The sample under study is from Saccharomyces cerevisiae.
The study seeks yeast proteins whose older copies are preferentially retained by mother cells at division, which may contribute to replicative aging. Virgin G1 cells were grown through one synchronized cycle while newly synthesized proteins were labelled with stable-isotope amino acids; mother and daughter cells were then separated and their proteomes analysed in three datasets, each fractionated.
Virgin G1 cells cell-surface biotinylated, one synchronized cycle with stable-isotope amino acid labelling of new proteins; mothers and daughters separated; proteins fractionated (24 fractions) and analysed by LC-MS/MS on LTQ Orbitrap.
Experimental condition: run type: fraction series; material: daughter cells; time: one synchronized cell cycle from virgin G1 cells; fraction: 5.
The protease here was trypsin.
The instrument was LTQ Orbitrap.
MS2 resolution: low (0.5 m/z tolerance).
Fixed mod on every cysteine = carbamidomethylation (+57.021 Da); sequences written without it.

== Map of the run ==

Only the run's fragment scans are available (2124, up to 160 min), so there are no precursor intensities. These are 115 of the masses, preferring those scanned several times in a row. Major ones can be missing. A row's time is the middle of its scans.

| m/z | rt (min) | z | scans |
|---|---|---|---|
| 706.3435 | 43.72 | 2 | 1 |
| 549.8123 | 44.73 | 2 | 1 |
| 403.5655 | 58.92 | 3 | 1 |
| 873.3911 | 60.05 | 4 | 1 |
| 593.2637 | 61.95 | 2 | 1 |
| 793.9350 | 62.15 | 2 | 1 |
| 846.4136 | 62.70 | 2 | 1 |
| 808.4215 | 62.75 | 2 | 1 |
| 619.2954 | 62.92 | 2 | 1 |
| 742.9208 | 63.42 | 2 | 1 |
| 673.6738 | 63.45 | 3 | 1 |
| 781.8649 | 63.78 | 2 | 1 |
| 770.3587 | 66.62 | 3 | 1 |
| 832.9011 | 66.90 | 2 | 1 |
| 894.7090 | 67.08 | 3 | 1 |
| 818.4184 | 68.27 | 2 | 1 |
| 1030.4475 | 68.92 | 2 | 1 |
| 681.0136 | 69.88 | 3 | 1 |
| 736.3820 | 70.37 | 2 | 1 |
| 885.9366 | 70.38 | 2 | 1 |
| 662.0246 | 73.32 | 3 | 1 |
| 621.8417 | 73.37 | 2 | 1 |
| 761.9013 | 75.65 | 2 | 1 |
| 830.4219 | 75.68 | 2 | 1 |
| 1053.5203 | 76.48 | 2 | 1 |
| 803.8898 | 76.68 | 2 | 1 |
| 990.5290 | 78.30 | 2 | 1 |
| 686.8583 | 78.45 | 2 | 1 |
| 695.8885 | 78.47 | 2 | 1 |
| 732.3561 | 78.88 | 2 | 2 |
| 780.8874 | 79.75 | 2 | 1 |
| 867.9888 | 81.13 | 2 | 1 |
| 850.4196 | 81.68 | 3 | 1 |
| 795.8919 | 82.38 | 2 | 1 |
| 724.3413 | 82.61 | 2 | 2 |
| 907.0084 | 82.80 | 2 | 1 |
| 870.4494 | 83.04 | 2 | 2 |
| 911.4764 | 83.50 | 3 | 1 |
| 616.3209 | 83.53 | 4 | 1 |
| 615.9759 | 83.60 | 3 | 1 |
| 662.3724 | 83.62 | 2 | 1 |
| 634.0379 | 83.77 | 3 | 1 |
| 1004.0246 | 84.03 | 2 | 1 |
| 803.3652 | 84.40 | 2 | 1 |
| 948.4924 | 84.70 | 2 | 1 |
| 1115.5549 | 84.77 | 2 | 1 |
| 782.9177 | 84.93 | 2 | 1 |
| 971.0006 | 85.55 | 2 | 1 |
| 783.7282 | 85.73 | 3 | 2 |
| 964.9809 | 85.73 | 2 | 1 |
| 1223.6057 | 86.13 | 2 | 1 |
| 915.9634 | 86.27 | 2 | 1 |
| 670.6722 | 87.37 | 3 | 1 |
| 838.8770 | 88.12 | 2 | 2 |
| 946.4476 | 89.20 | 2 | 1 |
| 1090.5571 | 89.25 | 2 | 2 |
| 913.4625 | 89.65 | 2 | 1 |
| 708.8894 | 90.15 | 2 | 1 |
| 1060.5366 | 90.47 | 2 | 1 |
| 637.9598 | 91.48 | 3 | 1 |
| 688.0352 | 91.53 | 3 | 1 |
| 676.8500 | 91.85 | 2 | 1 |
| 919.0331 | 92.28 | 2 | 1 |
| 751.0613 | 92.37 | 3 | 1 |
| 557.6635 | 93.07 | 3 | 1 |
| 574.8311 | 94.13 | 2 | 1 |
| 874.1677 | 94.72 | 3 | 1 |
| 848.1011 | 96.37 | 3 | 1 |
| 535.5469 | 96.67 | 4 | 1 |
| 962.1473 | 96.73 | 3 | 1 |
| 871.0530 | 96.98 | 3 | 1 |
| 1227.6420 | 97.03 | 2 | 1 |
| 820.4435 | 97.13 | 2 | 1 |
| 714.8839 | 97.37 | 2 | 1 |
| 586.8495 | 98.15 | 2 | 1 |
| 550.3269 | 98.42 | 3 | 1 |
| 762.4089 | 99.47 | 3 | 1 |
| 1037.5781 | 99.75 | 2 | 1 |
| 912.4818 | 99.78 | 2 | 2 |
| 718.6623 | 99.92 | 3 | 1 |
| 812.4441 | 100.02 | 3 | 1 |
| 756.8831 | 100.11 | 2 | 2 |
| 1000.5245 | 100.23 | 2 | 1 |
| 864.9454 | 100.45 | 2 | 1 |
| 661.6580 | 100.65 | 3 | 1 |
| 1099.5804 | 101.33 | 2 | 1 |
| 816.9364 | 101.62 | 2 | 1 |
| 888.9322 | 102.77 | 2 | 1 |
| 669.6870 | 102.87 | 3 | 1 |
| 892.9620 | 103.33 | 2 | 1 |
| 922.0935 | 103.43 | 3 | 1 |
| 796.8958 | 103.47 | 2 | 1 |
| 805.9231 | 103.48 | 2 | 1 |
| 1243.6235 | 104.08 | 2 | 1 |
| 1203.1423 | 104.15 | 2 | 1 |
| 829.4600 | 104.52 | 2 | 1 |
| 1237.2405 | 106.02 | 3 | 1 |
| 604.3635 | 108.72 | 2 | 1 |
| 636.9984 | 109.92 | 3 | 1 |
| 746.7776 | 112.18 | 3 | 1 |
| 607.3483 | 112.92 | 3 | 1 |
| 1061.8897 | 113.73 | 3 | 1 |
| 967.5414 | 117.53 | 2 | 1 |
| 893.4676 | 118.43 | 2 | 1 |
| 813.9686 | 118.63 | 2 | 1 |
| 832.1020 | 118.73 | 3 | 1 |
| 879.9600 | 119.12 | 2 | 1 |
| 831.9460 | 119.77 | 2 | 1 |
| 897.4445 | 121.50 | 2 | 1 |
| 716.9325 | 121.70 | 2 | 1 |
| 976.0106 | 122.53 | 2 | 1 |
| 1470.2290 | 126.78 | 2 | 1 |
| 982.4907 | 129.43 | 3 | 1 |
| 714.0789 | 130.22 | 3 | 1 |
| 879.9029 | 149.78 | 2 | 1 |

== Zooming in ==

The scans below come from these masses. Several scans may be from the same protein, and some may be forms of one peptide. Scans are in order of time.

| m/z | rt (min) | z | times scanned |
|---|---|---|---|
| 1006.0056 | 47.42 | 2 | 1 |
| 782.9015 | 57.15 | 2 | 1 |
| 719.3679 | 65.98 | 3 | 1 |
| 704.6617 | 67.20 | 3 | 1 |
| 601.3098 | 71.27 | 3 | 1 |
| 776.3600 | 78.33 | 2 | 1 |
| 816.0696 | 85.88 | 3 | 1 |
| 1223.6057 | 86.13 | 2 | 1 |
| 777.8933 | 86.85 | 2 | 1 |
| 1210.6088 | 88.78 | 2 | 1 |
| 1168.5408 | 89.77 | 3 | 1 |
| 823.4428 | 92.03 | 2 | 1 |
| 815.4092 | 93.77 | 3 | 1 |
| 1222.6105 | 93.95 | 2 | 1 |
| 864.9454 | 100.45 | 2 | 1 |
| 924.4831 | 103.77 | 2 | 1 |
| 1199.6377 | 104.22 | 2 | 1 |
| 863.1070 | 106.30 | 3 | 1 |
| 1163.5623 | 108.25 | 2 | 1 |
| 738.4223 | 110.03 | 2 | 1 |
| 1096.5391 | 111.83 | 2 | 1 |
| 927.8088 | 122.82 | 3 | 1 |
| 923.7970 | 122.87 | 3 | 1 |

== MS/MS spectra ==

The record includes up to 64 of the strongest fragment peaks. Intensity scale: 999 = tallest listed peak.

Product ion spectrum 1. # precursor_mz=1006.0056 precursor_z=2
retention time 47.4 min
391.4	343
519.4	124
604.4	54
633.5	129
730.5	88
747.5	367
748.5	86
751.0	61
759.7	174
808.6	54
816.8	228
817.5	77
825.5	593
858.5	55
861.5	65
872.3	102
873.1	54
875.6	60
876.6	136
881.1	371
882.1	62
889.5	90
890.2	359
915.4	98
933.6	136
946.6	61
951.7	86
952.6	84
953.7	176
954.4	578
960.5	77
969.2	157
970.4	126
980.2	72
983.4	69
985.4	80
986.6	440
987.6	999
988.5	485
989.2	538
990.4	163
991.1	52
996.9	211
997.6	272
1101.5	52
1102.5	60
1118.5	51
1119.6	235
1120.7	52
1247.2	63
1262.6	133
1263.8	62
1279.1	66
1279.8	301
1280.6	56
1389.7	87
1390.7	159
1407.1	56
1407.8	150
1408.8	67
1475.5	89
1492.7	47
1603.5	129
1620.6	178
What each peak is: 391.4 [b3], 519.4 [b4], 633.5 [y6], 730.5 [y7-NH3], 747.5 [y7], 876.6 [b7-H2O], 889.5 [b16++], 915.4 [y9-H2O], 933.6 [y9], 996.9 [precursor-H2O++], 1492.7 [y14], 1620.6 [y15]
First choice: VYKQFVEALDANDNGISK - leaning, 80%

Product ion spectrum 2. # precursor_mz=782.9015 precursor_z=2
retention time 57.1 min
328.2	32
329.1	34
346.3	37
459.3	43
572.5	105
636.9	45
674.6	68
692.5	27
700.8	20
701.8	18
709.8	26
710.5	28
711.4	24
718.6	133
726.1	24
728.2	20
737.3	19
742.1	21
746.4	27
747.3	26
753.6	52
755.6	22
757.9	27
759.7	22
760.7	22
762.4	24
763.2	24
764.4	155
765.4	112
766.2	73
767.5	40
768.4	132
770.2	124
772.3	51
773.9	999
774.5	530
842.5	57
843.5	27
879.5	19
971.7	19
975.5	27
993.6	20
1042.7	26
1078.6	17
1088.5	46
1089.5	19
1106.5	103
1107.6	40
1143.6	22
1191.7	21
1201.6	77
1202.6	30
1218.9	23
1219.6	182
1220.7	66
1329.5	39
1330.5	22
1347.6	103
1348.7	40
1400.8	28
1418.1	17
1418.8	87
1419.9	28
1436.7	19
What each peak is: 328.2 [y3-H2O], 329.1 [y3-NH3], 346.3 [y3], 459.3 [y4], 572.5 [y10++ or y5], 636.9 [y11++], 718.6 [y12++], 773.9 [precursor-H2O++], 842.5 [y7], 843.5 [y7 iso1], 975.5 [b8-H2O], 993.6 [b8], 1042.7 [y9], 1088.5 [b9-H2O], 1106.5 [b9], 1107.6 [b9 iso1], 1143.6 [y10], 1191.7 [a10], 1201.6 [b10-H2O], 1219.6 [b10], 1220.7 [b10 iso1], 1347.6 [b11], 1348.7 [b11 iso1], 1400.8 [b12-H2O], 1418.8 [b12 or y12-NH3]
First choice: EYETAERNIIQAK - confident, 99%

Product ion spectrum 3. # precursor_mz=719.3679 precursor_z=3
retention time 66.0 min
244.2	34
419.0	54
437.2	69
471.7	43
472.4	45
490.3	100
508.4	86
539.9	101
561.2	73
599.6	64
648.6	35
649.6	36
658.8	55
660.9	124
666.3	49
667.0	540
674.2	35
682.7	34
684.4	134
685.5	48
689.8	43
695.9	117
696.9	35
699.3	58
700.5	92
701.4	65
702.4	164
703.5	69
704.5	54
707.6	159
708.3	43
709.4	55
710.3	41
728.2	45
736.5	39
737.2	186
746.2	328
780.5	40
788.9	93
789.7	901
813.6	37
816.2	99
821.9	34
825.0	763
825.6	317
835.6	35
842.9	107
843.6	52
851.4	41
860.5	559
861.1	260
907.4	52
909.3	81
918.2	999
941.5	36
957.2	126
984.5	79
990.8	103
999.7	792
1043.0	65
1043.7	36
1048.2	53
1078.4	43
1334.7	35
What each peak is: 437.2 [b4], 490.3 [b5-H2O], 508.4 [b5], 561.2 [b6-H2O], 658.8 [y11++], 666.3 [b7], 667.0 [y18+++], 695.9 [y19+++], 702.4 [y12++], 737.2 [y13-H2O++], 746.2 [y13++], 789.7 [y14++], 816.2 [y15-H2O++], 825.0 [y15++], 860.5 [y16++], 909.3 [y17-H2O++], 918.2 [y17++], 990.8 [y18-H2O++ or y18-NH3++], 999.7 [y18++], 1043.0 [y19++]
First choice: ASYDAASSSLLHK[+6.0201]EPDEVPK[+6.0201] - fairly confident, 90%

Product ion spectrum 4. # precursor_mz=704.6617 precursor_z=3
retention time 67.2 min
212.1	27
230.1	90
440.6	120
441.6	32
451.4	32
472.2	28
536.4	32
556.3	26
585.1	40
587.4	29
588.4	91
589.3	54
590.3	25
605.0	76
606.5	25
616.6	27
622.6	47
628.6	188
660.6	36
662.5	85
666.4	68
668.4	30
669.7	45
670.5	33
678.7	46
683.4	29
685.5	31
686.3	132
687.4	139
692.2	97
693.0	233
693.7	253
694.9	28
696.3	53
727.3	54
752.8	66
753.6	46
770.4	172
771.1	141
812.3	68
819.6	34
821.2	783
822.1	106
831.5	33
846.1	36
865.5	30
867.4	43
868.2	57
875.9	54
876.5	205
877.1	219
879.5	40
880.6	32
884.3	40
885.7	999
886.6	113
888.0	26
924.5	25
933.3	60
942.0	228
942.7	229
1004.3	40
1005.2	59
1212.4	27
What each peak is: 212.1 [b2-H2O], 230.1 [b2], 472.2 [b4], 536.4 [y8++], 605.0 [y9++], 628.6 [y15+++], 662.5 [y10++], 770.4 [y12++], 821.2 [y13++], 885.7 [y14++], 942.0 [y15++]
First choice: DNIETSEDHSLNYHIYR[+6.0201] - confident, 99%

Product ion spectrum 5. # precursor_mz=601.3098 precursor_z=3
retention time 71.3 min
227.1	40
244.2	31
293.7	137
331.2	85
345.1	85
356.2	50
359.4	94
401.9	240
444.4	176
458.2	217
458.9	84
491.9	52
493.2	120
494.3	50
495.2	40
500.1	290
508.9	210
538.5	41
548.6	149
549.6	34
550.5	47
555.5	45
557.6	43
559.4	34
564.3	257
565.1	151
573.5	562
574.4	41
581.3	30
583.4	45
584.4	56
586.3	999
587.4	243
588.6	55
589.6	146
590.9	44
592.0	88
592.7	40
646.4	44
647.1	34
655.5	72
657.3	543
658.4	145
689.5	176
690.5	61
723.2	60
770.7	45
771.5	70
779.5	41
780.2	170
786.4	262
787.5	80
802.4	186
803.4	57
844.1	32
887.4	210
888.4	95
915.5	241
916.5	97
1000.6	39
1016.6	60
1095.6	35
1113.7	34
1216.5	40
What each peak is: 244.2 [y2], 293.7 [y5++], 345.1 [b6++], 356.2 [b3], 401.9 [b7++], 444.4 [y8++], 458.2 [b8++], 493.2 [b4], 494.3 [b4 iso1], 508.9 [b9++], 557.6 [y10++], 564.3 [b10-H2O++], 573.5 [b10++], 586.3 [y5], 587.4 [y5 iso1], 646.4 [y12-H2O++], 655.5 [y12++], 657.3 [y6], 658.4 [y6 iso1], 780.2 [b14++], 786.4 [y7], 787.5 [y7 iso1], 802.4 [b7], 803.4 [b7 iso1], 887.4 [y8], 888.4 [y8 iso1], 915.5 [b8], 916.5 [b8 iso1], 1000.6 [y9], 1016.6 [b9], 1095.6 [y10-H2O], 1113.7 [y10], 1216.5 [b11]
First choice: PEEHPVLLTEAPMNPK - confident, 99%

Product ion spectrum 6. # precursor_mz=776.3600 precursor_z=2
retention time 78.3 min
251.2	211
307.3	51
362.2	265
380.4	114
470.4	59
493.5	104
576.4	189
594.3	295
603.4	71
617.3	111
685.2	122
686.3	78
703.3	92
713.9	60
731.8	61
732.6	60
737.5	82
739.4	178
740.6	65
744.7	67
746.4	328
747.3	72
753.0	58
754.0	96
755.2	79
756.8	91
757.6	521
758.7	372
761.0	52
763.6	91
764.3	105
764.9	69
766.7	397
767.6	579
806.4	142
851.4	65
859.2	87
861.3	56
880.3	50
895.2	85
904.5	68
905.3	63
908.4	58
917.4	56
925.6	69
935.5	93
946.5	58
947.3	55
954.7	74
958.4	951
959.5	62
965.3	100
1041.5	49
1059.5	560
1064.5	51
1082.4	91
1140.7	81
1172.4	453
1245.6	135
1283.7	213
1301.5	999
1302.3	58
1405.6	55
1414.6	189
What each peak is: 251.2 [b2], 307.3 [y2], 362.2 [b3-H2O], 380.4 [b3], 470.4 [y3], 493.5 [b4], 576.4 [b5-H2O], 594.3 [b5], 617.3 [y4], 703.3 [b11++], 746.4 [y5], 747.3 [y5 iso1], 767.6 [precursor-H2O++], 806.4 [b7], 861.3 [y6], 917.4 [b8-H2O], 935.5 [b8], 958.4 [y7], 959.5 [y7 iso1], 1041.5 [y8-H2O], 1059.5 [y8], 1064.5 [b9-H2O], 1082.4 [b9], 1172.4 [y9], 1245.6 [b10], 1283.7 [y10-H2O], 1301.5 [y10], 1405.6 [b11], 1414.6 [y11]
First choice: HLELTPDEFYCK - confident, 99%

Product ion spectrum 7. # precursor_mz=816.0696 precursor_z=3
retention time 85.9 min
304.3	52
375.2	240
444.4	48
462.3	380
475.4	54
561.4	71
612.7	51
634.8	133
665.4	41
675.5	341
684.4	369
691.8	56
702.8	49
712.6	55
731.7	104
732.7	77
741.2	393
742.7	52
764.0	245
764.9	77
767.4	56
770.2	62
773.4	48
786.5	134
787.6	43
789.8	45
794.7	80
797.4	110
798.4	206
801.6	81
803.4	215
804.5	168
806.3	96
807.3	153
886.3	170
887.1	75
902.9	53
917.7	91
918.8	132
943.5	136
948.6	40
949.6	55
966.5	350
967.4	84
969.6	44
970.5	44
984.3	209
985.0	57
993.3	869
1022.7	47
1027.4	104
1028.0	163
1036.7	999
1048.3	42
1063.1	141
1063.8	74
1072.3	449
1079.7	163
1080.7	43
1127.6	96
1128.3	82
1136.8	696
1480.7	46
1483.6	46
What each peak is: 304.3 [y2], 375.2 [y3], 462.3 [y4], 561.4 [y5], 634.8 [b11++], 675.5 [y6], 684.4 [b12++], 741.2 [b13++], 767.4 [a7], 786.5 [y7-NH3], 787.6 [y7-NH3 iso1], 803.4 [y7], 886.3 [b15++], 943.5 [b16++], 966.5 [y8], 967.4 [y8 iso1], 984.3 [b17-H2O++], 993.3 [b17++], 1028.0 [b18-NH3++ or b18-H2O++], 1036.7 [b18++], 1063.1 [b19-H2O++], 1072.3 [b19++], 1079.7 [y9], 1080.7 [y9 iso1], 1127.6 [b20-H2O++], 1136.8 [b20++], 1480.7 [b13]
First choice: HPVVTFNQETDVIYQNVSAER - confident, 99%

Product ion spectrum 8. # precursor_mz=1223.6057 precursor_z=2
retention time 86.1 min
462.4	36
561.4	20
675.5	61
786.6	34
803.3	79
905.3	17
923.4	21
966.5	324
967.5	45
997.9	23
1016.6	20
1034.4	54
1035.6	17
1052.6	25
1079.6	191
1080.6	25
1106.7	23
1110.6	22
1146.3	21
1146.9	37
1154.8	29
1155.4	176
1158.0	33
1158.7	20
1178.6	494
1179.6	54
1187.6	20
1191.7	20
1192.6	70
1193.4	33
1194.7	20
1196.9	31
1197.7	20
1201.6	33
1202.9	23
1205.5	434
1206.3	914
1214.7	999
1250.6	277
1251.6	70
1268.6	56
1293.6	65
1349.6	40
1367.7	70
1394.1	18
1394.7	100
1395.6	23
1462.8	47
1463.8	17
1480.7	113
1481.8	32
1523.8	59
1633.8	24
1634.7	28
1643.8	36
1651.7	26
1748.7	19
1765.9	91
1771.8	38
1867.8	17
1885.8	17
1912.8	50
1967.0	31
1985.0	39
Same neutral mass as scan 7, at another charge and at about the same time. The peaks in common include scan 7's b13, y5, y7, y8 and y9.
What each peak is: 561.4 [y5], 803.3 [y7], 923.4 [b8], 966.5 [y8], 967.5 [y8 iso1], 1034.4 [b9-H2O], 1052.6 [b9], 1079.6 [y9], 1080.6 [y9 iso1], 1106.7 [y19++], 1155.4 [y20++], 1178.6 [y10], 1179.6 [y10 iso1], 1214.7 [precursor-H2O++], 1250.6 [b11-H2O], 1268.6 [b11], 1293.6 [y11], 1349.6 [b12-H2O], 1367.7 [b12], 1394.7 [y12], 1395.6 [y12 iso1], 1462.8 [b13-H2O], 1480.7 [b13], 1481.8 [b13 iso1], 1523.8 [y13], 1633.8 [y14-H2O], 1634.7 [y14-NH3], 1643.8 [b14], 1651.7 [y14], 1748.7 [y15-NH3], 1765.9 [y15], 1771.8 [b15], 1867.8 [b16-H2O], 1885.8 [b16], 1912.8 [y16], 1967.0 [b17-H2O], 1985.0 [b17]
First choice: HPVVTFNQETDVIYQNVSAER - confident, 99%

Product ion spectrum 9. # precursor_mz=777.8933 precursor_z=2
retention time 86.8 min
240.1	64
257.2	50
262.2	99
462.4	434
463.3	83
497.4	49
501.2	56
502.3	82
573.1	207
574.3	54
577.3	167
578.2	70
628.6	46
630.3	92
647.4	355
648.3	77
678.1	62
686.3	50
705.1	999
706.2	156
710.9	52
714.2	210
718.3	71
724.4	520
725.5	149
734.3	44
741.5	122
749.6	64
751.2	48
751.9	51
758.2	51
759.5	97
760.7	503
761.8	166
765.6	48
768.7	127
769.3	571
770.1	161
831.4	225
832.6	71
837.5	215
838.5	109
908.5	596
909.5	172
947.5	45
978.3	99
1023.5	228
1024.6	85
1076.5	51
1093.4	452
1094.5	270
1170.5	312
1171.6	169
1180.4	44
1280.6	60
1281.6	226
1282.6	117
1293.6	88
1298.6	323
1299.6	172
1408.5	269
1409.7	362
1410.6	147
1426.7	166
What each peak is: 240.1 [b2-NH3], 257.2 [b2], 262.2 [y2], 462.4 [y4], 463.3 [y4 iso1], 577.3 [y5], 578.2 [y5 iso1], 630.3 [b5-NH3], 647.4 [b5], 648.3 [b5 iso1], 705.1 [b12++ or y12-H2O++], 714.2 [y12++], 718.3 [b6], 724.4 [y6], 725.5 [y6 iso1], 769.3 [precursor-H2O++], 831.4 [b7], 832.6 [b7 iso1], 837.5 [y7], 838.5 [y7 iso1], 908.5 [y8], 909.5 [y8 iso1], 978.3 [b8], 1023.5 [y9], 1024.6 [y9 iso1], 1076.5 [b9-NH3], 1093.4 [b9], 1094.5 [b9 iso1], 1170.5 [y10], 1171.6 [y10 iso1], 1180.4 [b10], 1280.6 [y11-H2O], 1281.6 [y11-NH3], 1282.6 [y11-NH3 iso1], 1293.6 [b11], 1298.6 [y11], 1299.6 [y11 iso1], 1408.5 [b12], 1426.7 [y12]
First choice: KQQFDAIFDSLDK - confident, 99%

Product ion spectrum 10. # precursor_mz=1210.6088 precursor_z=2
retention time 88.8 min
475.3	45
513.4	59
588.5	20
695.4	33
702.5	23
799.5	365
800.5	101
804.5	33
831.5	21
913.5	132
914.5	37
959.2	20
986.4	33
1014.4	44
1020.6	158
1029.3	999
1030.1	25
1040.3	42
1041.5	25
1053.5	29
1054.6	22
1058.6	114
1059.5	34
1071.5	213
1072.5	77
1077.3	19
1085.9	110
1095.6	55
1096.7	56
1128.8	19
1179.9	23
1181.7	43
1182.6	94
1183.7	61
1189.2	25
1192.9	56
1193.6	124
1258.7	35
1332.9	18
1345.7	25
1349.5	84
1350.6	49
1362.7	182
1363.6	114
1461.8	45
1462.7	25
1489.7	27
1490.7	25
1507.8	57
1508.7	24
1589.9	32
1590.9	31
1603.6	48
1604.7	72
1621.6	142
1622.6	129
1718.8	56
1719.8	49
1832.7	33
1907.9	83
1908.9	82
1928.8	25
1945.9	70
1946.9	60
What each peak is: 475.3 [y4], 588.5 [y5], 799.5 [y7], 800.5 [y7 iso1], 831.5 [b7], 913.5 [y8], 914.5 [y8 iso1], 1014.4 [y9], 1029.3 [y18++], 1053.5 [y10-H2O], 1058.6 [b9], 1059.5 [b9 iso1], 1071.5 [y10], 1072.5 [y10 iso1], 1085.9 [y19++], 1181.7 [y11-H2O], 1182.6 [y11-NH3], 1183.7 [y11-NH3 iso1], 1193.6 [a10], 1345.7 [y12-NH3], 1349.5 [b11], 1350.6 [b11 iso1], 1362.7 [y12], 1363.6 [y12 iso1], 1461.8 [y13], 1462.7 [y13 iso1], 1489.7 [b13-H2O], 1507.8 [b13], 1508.7 [b13 iso1], 1589.9 [y14], 1590.9 [y14 iso1], 1604.7 [b14-NH3], 1621.6 [b14], 1622.6 [b14 iso1], 1832.7 [b16], 1928.8 [b17-NH3], 1945.9 [b17], 1946.9 [b17 iso1]
First choice: SYIPQIEQVYQGTNPNIQEAK - confident, 99%

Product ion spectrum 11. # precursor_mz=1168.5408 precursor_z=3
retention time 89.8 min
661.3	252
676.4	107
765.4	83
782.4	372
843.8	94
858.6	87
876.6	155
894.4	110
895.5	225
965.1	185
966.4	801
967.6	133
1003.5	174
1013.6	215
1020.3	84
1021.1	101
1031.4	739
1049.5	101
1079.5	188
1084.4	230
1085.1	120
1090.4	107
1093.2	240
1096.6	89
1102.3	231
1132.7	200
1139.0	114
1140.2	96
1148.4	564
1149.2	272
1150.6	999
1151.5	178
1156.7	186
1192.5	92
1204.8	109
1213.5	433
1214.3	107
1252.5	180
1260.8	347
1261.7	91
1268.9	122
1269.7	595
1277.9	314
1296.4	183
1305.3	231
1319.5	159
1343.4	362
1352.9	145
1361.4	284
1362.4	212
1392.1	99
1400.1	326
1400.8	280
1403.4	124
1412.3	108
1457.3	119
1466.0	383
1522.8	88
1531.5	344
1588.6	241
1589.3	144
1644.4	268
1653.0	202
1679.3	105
What each peak is: 765.4 [y6-NH3], 782.4 [y6], 843.8 [y14++], 895.5 [y7], 965.1 [y16++], 966.4 [y8], 967.6 [y8 iso1], 1079.5 [y9], 1093.2 [y18++], 1102.3 [y27+++], 1156.7 [b19++], 1260.8 [b21-H2O++], 1269.7 [b21++], 1277.9 [y21++], 1305.3 [b22++], 1319.5 [b11], 1343.4 [y22++], 1352.9 [b23-H2O++], 1400.1 [y23++], 1403.4 [b24-H2O++], 1412.3 [b24++], 1466.0 [y24++], 1531.5 [y25++], 1653.0 [y27++], 1679.3 [b28++]
First choice: AQQDMMNMQLQQQNQHQNDLIALTNQYEK - confident, 99%

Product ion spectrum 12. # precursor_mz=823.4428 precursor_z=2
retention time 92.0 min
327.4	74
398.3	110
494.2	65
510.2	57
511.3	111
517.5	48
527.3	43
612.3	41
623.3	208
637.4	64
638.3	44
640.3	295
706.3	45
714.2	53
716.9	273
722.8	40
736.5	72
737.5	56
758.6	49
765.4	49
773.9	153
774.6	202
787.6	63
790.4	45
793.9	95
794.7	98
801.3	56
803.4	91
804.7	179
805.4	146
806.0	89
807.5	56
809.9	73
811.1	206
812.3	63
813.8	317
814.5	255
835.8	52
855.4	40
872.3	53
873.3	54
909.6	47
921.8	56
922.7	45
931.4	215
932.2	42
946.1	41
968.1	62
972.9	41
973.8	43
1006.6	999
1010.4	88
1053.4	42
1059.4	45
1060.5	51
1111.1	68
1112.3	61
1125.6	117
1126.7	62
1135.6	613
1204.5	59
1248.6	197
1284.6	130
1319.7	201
What each peak is: 327.4 [b3], 398.3 [b4], 494.2 [b5-NH3], 511.3 [b5], 612.3 [a6], 623.3 [b6-NH3], 640.3 [b6], 706.3 [y6-NH3], 716.9 [y13++], 794.7 [b8], 909.6 [y8], 1006.6 [y9], 1135.6 [y10], 1248.6 [y11], 1284.6 [b12], 1319.7 [y12]
First choice: NVIAIEPGEFTINTK - confident, 99%

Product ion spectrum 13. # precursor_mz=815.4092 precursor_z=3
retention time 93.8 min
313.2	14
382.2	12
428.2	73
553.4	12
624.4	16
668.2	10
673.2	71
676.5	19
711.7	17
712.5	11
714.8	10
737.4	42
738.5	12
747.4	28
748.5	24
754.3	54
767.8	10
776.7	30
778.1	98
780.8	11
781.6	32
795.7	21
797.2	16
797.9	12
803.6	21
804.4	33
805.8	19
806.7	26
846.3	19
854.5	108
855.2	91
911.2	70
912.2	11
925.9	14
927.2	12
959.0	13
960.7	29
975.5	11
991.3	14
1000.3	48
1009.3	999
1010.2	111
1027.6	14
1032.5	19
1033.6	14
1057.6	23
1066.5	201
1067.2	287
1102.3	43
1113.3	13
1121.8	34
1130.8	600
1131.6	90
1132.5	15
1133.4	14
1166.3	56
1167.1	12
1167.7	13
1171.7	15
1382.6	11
What each peak is: 673.2 [y20+++], 737.4 [b8], 738.5 [b8 iso1], 747.4 [y7], 754.3 [y23+++], 778.1 [y24+++], 854.5 [y17++], 911.2 [y18++], 960.7 [y19++], 1009.3 [y20++ or b21++], 1057.6 [y21-H2O++], 1066.5 [y21++], 1102.3 [y22++], 1130.8 [y23++], 1166.3 [y24++]
First choice: LAGADPVLGVEMASTGEVATFGHSK - confident, 99%

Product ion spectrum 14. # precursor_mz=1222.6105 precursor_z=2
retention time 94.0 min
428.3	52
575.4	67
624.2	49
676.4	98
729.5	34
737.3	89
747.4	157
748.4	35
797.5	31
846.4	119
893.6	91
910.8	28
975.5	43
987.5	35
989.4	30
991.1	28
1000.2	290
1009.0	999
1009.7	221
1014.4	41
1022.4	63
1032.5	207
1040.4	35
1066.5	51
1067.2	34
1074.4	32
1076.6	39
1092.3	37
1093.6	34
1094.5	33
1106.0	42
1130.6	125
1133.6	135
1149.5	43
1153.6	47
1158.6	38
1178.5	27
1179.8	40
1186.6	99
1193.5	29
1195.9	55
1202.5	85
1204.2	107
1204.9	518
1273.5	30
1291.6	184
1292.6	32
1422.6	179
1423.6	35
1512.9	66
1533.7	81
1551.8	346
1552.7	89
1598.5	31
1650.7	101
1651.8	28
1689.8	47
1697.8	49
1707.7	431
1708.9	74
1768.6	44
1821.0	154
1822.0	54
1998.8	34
Same neutral mass as scan 13, in a different charge state and at about the same time. Recurring here: scan 13's b8, y7, y21++ and y23++.
What each peak is: 575.4 [y5], 624.2 [b7], 676.4 [y6], 729.5 [y7-H2O], 737.3 [b8], 747.4 [y7], 748.4 [y7 iso1], 846.4 [y8], 893.6 [b10], 975.5 [y9], 1000.2 [y20-H2O++], 1009.0 [y20++], 1014.4 [y10-H2O], 1022.4 [b11], 1032.5 [y10], 1066.5 [y21++], 1130.6 [y23++], 1133.6 [y11], 1153.6 [b12], 1202.5 [y12-H2O], 1273.5 [y13-H2O], 1291.6 [y13], 1292.6 [y13 iso1], 1422.6 [y14], 1423.6 [y14 iso1], 1533.7 [y15-H2O], 1551.8 [y15], 1552.7 [y15 iso1], 1650.7 [y16], 1651.8 [y16 iso1], 1689.8 [y17-H2O], 1697.8 [b18], 1707.7 [y17], 1821.0 [y18], 1822.0 [y18 iso1]
First choice: LAGADPVLGVEMASTGEVATFGHSK - confident, 99%

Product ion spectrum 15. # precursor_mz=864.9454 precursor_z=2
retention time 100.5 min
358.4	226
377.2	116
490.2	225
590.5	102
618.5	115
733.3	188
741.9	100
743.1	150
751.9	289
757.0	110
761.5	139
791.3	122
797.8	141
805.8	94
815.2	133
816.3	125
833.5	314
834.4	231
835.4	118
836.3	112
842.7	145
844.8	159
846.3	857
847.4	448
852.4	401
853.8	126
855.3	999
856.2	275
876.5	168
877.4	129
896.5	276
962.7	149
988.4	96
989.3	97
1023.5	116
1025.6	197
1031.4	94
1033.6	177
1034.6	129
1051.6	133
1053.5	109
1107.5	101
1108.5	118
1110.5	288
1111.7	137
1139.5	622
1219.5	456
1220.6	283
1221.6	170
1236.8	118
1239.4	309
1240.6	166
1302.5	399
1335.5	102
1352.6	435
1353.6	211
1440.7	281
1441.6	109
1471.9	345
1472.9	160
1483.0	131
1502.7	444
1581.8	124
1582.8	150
What each peak is: 377.2 [y3], 490.2 [y4], 733.3 [y6], 751.9 [y12++], 833.5 [b7], 896.5 [y7], 1025.6 [y8], 1110.5 [b9], 1111.7 [b9 iso1], 1139.5 [y9], 1239.4 [b10], 1240.6 [b10 iso1], 1302.5 [y10], 1335.5 [b11-NH3], 1352.6 [b11], 1353.6 [b11 iso1], 1502.7 [y12], 1582.8 [b13]
First choice: IISLYNEYNELMVK - confident, 99%

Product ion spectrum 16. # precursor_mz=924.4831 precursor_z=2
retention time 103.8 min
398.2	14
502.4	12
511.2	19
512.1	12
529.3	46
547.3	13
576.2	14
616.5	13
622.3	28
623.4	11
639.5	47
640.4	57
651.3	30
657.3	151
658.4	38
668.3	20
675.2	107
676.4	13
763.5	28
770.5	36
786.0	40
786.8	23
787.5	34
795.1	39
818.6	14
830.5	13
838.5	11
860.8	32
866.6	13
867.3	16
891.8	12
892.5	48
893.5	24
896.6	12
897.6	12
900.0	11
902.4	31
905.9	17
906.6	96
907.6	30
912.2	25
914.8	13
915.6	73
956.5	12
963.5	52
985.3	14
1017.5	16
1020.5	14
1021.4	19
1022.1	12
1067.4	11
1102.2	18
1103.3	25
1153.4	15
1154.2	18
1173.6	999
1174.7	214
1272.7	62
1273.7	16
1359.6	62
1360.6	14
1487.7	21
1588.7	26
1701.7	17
What each peak is: 657.3 [b6-H2O], 675.2 [b6], 676.4 [b6 iso1], 763.5 [y6], 786.0 [y14-H2O++], 795.1 [y14++], 892.5 [y7], 893.5 [y7 iso1], 915.6 [precursor-H2O++], 963.5 [y8], 1173.6 [y10], 1174.7 [y10 iso1], 1272.7 [y11], 1273.7 [y11 iso1], 1359.6 [y12], 1360.6 [y12 iso1], 1487.7 [y13]
First choice: MQTQSVPLAEFNEILK - confident, 99%

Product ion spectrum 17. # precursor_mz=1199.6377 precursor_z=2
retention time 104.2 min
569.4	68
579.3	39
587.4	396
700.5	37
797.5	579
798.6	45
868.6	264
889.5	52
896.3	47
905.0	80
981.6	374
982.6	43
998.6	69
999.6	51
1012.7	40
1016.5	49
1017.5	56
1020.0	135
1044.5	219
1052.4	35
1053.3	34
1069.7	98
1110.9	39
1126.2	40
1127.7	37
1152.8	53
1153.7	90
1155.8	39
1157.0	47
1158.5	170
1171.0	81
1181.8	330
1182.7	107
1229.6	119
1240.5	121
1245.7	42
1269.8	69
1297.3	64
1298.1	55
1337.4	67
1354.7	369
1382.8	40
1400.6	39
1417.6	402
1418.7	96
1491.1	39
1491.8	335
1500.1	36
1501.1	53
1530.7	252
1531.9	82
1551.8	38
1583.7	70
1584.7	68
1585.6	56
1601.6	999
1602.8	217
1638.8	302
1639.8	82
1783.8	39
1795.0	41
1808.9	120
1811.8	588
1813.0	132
What each peak is: 587.4 [y5], 700.5 [y6], 797.5 [y7], 798.6 [y7 iso1], 868.6 [y8], 889.5 [b8-H2O], 905.0 [y17++], 981.6 [y9], 982.6 [y9 iso1], 1016.5 [a9], 1020.0 [y19++ or b19++], 1044.5 [b9], 1069.7 [y20++], 1126.2 [y21++], 1153.7 [y11], 1158.5 [b10], 1240.5 [y12], 1354.7 [y13], 1400.6 [b13-NH3], 1417.6 [b13], 1418.7 [b13 iso1], 1491.8 [y14], 1530.7 [b14], 1531.9 [b14 iso1], 1583.7 [b15-H2O], 1601.6 [b15], 1602.8 [b15 iso1], 1638.8 [y15], 1639.8 [y15 iso1], 1783.8 [a17], 1795.0 [b17-NH3], 1808.9 [y17], 1811.8 [b17]
First choice: FIVTEGIFHNSGDLAPLPELTK - confident, 99%

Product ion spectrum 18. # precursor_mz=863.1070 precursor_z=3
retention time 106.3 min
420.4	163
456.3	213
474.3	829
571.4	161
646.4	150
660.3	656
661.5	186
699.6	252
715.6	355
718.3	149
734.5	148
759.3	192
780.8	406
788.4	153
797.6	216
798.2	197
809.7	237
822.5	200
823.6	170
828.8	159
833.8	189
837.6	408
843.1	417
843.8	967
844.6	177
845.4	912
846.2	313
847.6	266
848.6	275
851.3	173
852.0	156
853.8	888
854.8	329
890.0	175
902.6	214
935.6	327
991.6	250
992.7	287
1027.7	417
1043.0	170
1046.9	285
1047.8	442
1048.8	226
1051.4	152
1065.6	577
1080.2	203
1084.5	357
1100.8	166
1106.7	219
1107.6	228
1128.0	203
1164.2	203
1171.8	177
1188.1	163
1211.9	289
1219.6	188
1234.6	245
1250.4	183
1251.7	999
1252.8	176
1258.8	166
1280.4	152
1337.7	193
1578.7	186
What each peak is: 420.4 [y4], 660.3 [b11++], 699.6 [y12++], 718.3 [b6], 780.8 [y13++], 788.4 [b13-H2O++], 797.6 [b13++ or b7-H2O], 809.7 [y7], 837.6 [y14++], 845.4 [b14-H2O++], 890.0 [b15++], 935.6 [y16++], 992.7 [y17++], 1027.7 [b9], 1043.0 [y18++], 1084.5 [b18++], 1107.6 [y19++], 1128.0 [b19++], 1164.2 [y20++], 1171.8 [b20++]
First choice: IFLETNPVLYENCNALYLSSVK - fairly confident, 90%

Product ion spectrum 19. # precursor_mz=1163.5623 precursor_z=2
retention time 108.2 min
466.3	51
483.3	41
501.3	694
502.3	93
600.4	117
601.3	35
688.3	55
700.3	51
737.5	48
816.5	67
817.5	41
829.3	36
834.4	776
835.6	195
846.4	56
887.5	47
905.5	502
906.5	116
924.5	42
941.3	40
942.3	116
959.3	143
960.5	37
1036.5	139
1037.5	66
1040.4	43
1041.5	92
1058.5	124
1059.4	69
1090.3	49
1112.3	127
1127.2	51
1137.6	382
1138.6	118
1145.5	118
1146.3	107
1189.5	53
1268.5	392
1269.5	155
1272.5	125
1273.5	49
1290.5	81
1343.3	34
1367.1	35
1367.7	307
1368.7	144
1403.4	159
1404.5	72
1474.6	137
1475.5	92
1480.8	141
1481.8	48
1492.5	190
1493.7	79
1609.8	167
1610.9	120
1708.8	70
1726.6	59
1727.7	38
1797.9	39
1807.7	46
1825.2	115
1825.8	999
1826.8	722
What each peak is: 483.3 [y4-H2O], 501.3 [y4], 502.3 [y4 iso1], 600.4 [y5], 700.3 [b7-NH3], 737.5 [y6], 816.5 [y7-H2O], 817.5 [y7-H2O iso1], 829.3 [b8-NH3], 834.4 [y7], 835.6 [y7 iso1], 846.4 [b8], 887.5 [y8-H2O], 905.5 [y8], 906.5 [y8 iso1], 942.3 [b9-NH3], 959.3 [b9], 1036.5 [y9], 1037.5 [y9 iso1], 1040.4 [b10-H2O], 1041.5 [b10-NH3], 1058.5 [b10], 1059.4 [b10 iso1], 1137.6 [y10], 1138.6 [y10 iso1], 1189.5 [b11], 1268.5 [y11], 1269.5 [y11 iso1], 1272.5 [b12-H2O], 1273.5 [b12-H2O iso1], 1290.5 [b12], 1367.7 [y12], 1368.7 [y12 iso1], 1480.8 [y13], 1481.8 [y13 iso1], 1609.8 [y14], 1610.9 [y14 iso1], 1797.9 [a17], 1807.7 [b17-H2O], 1825.8 [b17], 1826.8 [b17 iso1]
First choice: AVNSDMVEIVMTMAPHVPQEK - confident, 99%

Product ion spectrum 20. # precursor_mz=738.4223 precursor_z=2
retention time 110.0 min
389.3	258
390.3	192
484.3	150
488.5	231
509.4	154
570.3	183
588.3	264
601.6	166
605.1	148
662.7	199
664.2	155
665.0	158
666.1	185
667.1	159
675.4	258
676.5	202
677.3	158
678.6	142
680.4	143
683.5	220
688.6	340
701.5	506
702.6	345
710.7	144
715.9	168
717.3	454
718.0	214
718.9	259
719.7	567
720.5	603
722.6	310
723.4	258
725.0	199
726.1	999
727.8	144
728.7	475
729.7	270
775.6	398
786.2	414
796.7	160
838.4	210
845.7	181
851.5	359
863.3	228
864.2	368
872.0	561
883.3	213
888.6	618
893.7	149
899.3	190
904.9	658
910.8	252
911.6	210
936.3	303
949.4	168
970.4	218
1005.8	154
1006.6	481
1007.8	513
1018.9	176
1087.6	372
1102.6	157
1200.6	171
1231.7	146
What each peak is: 389.3 [y3], 488.5 [y4], 570.3 [b5-H2O], 588.3 [b5], 601.6 [y5], 683.5 [b6-H2O], 688.6 [y6], 701.5 [b6], 775.6 [y7], 888.6 [y8], 1087.6 [b10], 1102.6 [y10], 1200.6 [b11], 1231.7 [y11]
First choice: MIETLLSSLVIEK - confident, 99%

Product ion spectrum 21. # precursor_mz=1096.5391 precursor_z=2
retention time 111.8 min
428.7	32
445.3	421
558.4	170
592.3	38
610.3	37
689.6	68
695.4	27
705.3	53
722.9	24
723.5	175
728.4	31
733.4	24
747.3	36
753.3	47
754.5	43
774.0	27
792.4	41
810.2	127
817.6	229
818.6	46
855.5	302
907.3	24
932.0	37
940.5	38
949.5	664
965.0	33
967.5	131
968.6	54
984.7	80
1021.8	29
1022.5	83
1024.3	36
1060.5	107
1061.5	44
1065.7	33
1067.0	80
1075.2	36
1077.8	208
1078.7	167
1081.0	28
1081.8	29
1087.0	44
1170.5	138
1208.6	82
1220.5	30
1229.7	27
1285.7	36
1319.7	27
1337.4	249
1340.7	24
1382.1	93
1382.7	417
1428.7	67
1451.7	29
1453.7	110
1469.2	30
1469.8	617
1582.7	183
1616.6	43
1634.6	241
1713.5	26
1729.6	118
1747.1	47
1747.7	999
What each peak is: 445.3 [y4], 558.4 [y5], 592.3 [b5-H2O], 610.3 [b5], 695.4 [a6], 705.3 [b6-H2O], 723.5 [b6], 792.4 [b7-H2O], 810.2 [b7], 855.5 [y8], 907.3 [b8], 949.5 [y17++], 967.5 [y9-NH3], 968.6 [y9-NH3 iso1], 984.7 [y9], 1022.5 [b9], 1170.5 [y10], 1208.6 [b10], 1285.7 [y11], 1319.7 [b11-H2O], 1337.4 [b11], 1382.7 [y12], 1451.7 [y13-H2O], 1469.8 [y13], 1582.7 [y14], 1634.6 [b14], 1747.7 [b15]
First choice: FFPSMISPDWEPSIIPSNK - confident, 99%

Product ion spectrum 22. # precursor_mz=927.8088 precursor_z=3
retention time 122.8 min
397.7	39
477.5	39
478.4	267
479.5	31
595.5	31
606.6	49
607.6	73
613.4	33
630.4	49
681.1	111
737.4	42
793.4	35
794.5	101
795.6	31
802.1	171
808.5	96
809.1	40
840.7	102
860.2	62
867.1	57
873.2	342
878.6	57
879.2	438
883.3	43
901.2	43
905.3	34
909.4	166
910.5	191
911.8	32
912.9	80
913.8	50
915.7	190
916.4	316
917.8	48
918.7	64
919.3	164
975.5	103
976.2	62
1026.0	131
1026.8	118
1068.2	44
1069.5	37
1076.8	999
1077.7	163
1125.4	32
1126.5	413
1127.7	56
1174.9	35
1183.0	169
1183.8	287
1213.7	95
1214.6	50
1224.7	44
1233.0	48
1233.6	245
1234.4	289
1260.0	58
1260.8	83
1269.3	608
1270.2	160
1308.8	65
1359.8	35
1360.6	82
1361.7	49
What each peak is: 478.4 [y4], 479.5 [y4 iso1], 630.4 [b6], 879.2 [y24+++], 915.7 [y8], 919.3 [y16++], 975.5 [y17++], 1026.0 [y18++ or b19-H2O++], 1076.8 [y19++], 1126.5 [y20++], 1183.0 [y21++], 1233.6 [y22++], 1269.3 [y23++]
First choice: FPATNVTTILDEIFSGCDSTK[+6.0201]PSLR[+6.0201] - fairly confident, 90%

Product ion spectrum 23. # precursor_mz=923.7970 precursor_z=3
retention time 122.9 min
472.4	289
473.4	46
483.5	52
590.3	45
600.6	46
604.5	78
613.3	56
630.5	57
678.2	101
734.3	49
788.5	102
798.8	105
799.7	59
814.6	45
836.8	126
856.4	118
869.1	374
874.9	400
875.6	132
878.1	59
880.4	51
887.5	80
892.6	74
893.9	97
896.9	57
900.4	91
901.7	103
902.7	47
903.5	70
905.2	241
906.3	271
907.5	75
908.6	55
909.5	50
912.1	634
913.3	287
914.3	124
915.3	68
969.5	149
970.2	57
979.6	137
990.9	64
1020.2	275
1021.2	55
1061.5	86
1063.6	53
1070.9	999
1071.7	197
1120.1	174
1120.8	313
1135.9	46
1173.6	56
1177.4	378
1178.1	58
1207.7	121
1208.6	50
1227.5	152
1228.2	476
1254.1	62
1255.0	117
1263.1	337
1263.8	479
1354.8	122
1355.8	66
Against scan 22, this peptide measures about 12.04 Da lighter. The peaks in common include scan 22's b6. Shifted by that mass, divided by the ion's charge: that scan's y8 to 903.5, y17++ to 969.5, y19++ to 1070.9, y20++ to 1120.1, y21++ to 1177.4.
What each peak is: 472.4 [y4], 473.4 [y4 iso1], 600.6 [y5], 604.5 [y11++], 630.5 [b6], 678.2 [y12++], 788.5 [y7], 798.8 [y14++], 856.4 [y15++], 874.9 [y24+++], 903.5 [y8], 969.5 [y17++], 1020.2 [y18++], 1063.6 [y9], 1070.9 [y19++], 1120.1 [y20++], 1173.6 [b11], 1177.4 [y21++], 1207.7 [y11], 1208.6 [y11 iso1], 1227.5 [y22++], 1263.1 [y23++], 1354.8 [y12], 1355.8 [y12 iso1]
First choice: FPATNVTTILDEIFSGCDSTKPSLR - confident, 99%

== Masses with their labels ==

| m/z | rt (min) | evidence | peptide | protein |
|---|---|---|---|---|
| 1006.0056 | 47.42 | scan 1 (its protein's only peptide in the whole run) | VYKQFVEALDANDNGISK (uncertain) | YER156C, if the peptide is right (rests on one peptide) |
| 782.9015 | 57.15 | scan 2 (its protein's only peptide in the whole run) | EYETAERNIIQAK | RPL7A (or a close relative) (rests on one peptide) |
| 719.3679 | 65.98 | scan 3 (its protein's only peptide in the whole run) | ASYDAASSSLLHK[+6.0201]EPDEVPK[+6.0201] | BPL1 (rests on one peptide) |
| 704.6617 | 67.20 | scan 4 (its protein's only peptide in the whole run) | DNIETSEDHSLNYHIYR[+6.0201] | ENP1 (rests on one peptide) |
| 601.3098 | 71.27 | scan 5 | PEEHPVLLTEAPMNPK | ACT1 |
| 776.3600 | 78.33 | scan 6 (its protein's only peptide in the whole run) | HLELTPDEFYCK | ALT1 (rests on one peptide) |
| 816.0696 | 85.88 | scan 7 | HPVVTFNQETDVIYQNVSAER | YMR099C |
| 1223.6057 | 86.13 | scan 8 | HPVVTFNQETDVIYQNVSAER | YMR099C |
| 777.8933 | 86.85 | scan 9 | KQQFDAIFDSLDK | EDE1 |
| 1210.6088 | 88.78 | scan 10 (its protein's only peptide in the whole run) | SYIPQIEQVYQGTNPNIQEAK | SEN1 (rests on one peptide) |
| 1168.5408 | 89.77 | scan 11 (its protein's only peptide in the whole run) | AQQDMMNMQLQQQNQHQNDLIALTNQYEK | SLA2 (rests on one peptide) |
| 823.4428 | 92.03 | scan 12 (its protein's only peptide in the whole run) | NVIAIEPGEFTINTK | TOF1 (rests on one peptide) |
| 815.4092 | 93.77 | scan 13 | LAGADPVLGVEMASTGEVATFGHSK | URA2 |
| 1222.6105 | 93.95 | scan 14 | LAGADPVLGVEMASTGEVATFGHSK | URA2 |
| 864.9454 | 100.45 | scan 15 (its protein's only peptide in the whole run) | IISLYNEYNELMVK | YKL075C (rests on one peptide) |
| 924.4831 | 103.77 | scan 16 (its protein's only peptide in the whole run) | MQTQSVPLAEFNEILK | TRZ1 (rests on one peptide) |
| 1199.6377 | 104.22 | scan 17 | FIVTEGIFHNSGDLAPLPELTK | LCB1 |
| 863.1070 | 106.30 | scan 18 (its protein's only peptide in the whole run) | IFLETNPVLYENCNALYLSSVK | RTS1 (rests on one peptide) |
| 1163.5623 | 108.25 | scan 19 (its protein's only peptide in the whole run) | AVNSDMVEIVMTMAPHVPQEK | CUE4 (rests on one peptide) |
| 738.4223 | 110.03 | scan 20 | MIETLLSSLVIEK | GEA1 |
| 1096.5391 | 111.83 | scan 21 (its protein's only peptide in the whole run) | FFPSMISPDWEPSIIPSNK | YNL108C (rests on one peptide) |
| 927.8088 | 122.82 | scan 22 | FPATNVTTILDEIFSGCDSTK[+6.0201]PSLR[+6.0201] | ECM29 |
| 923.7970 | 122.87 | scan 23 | FPATNVTTILDEIFSGCDSTKPSLR | ECM29 |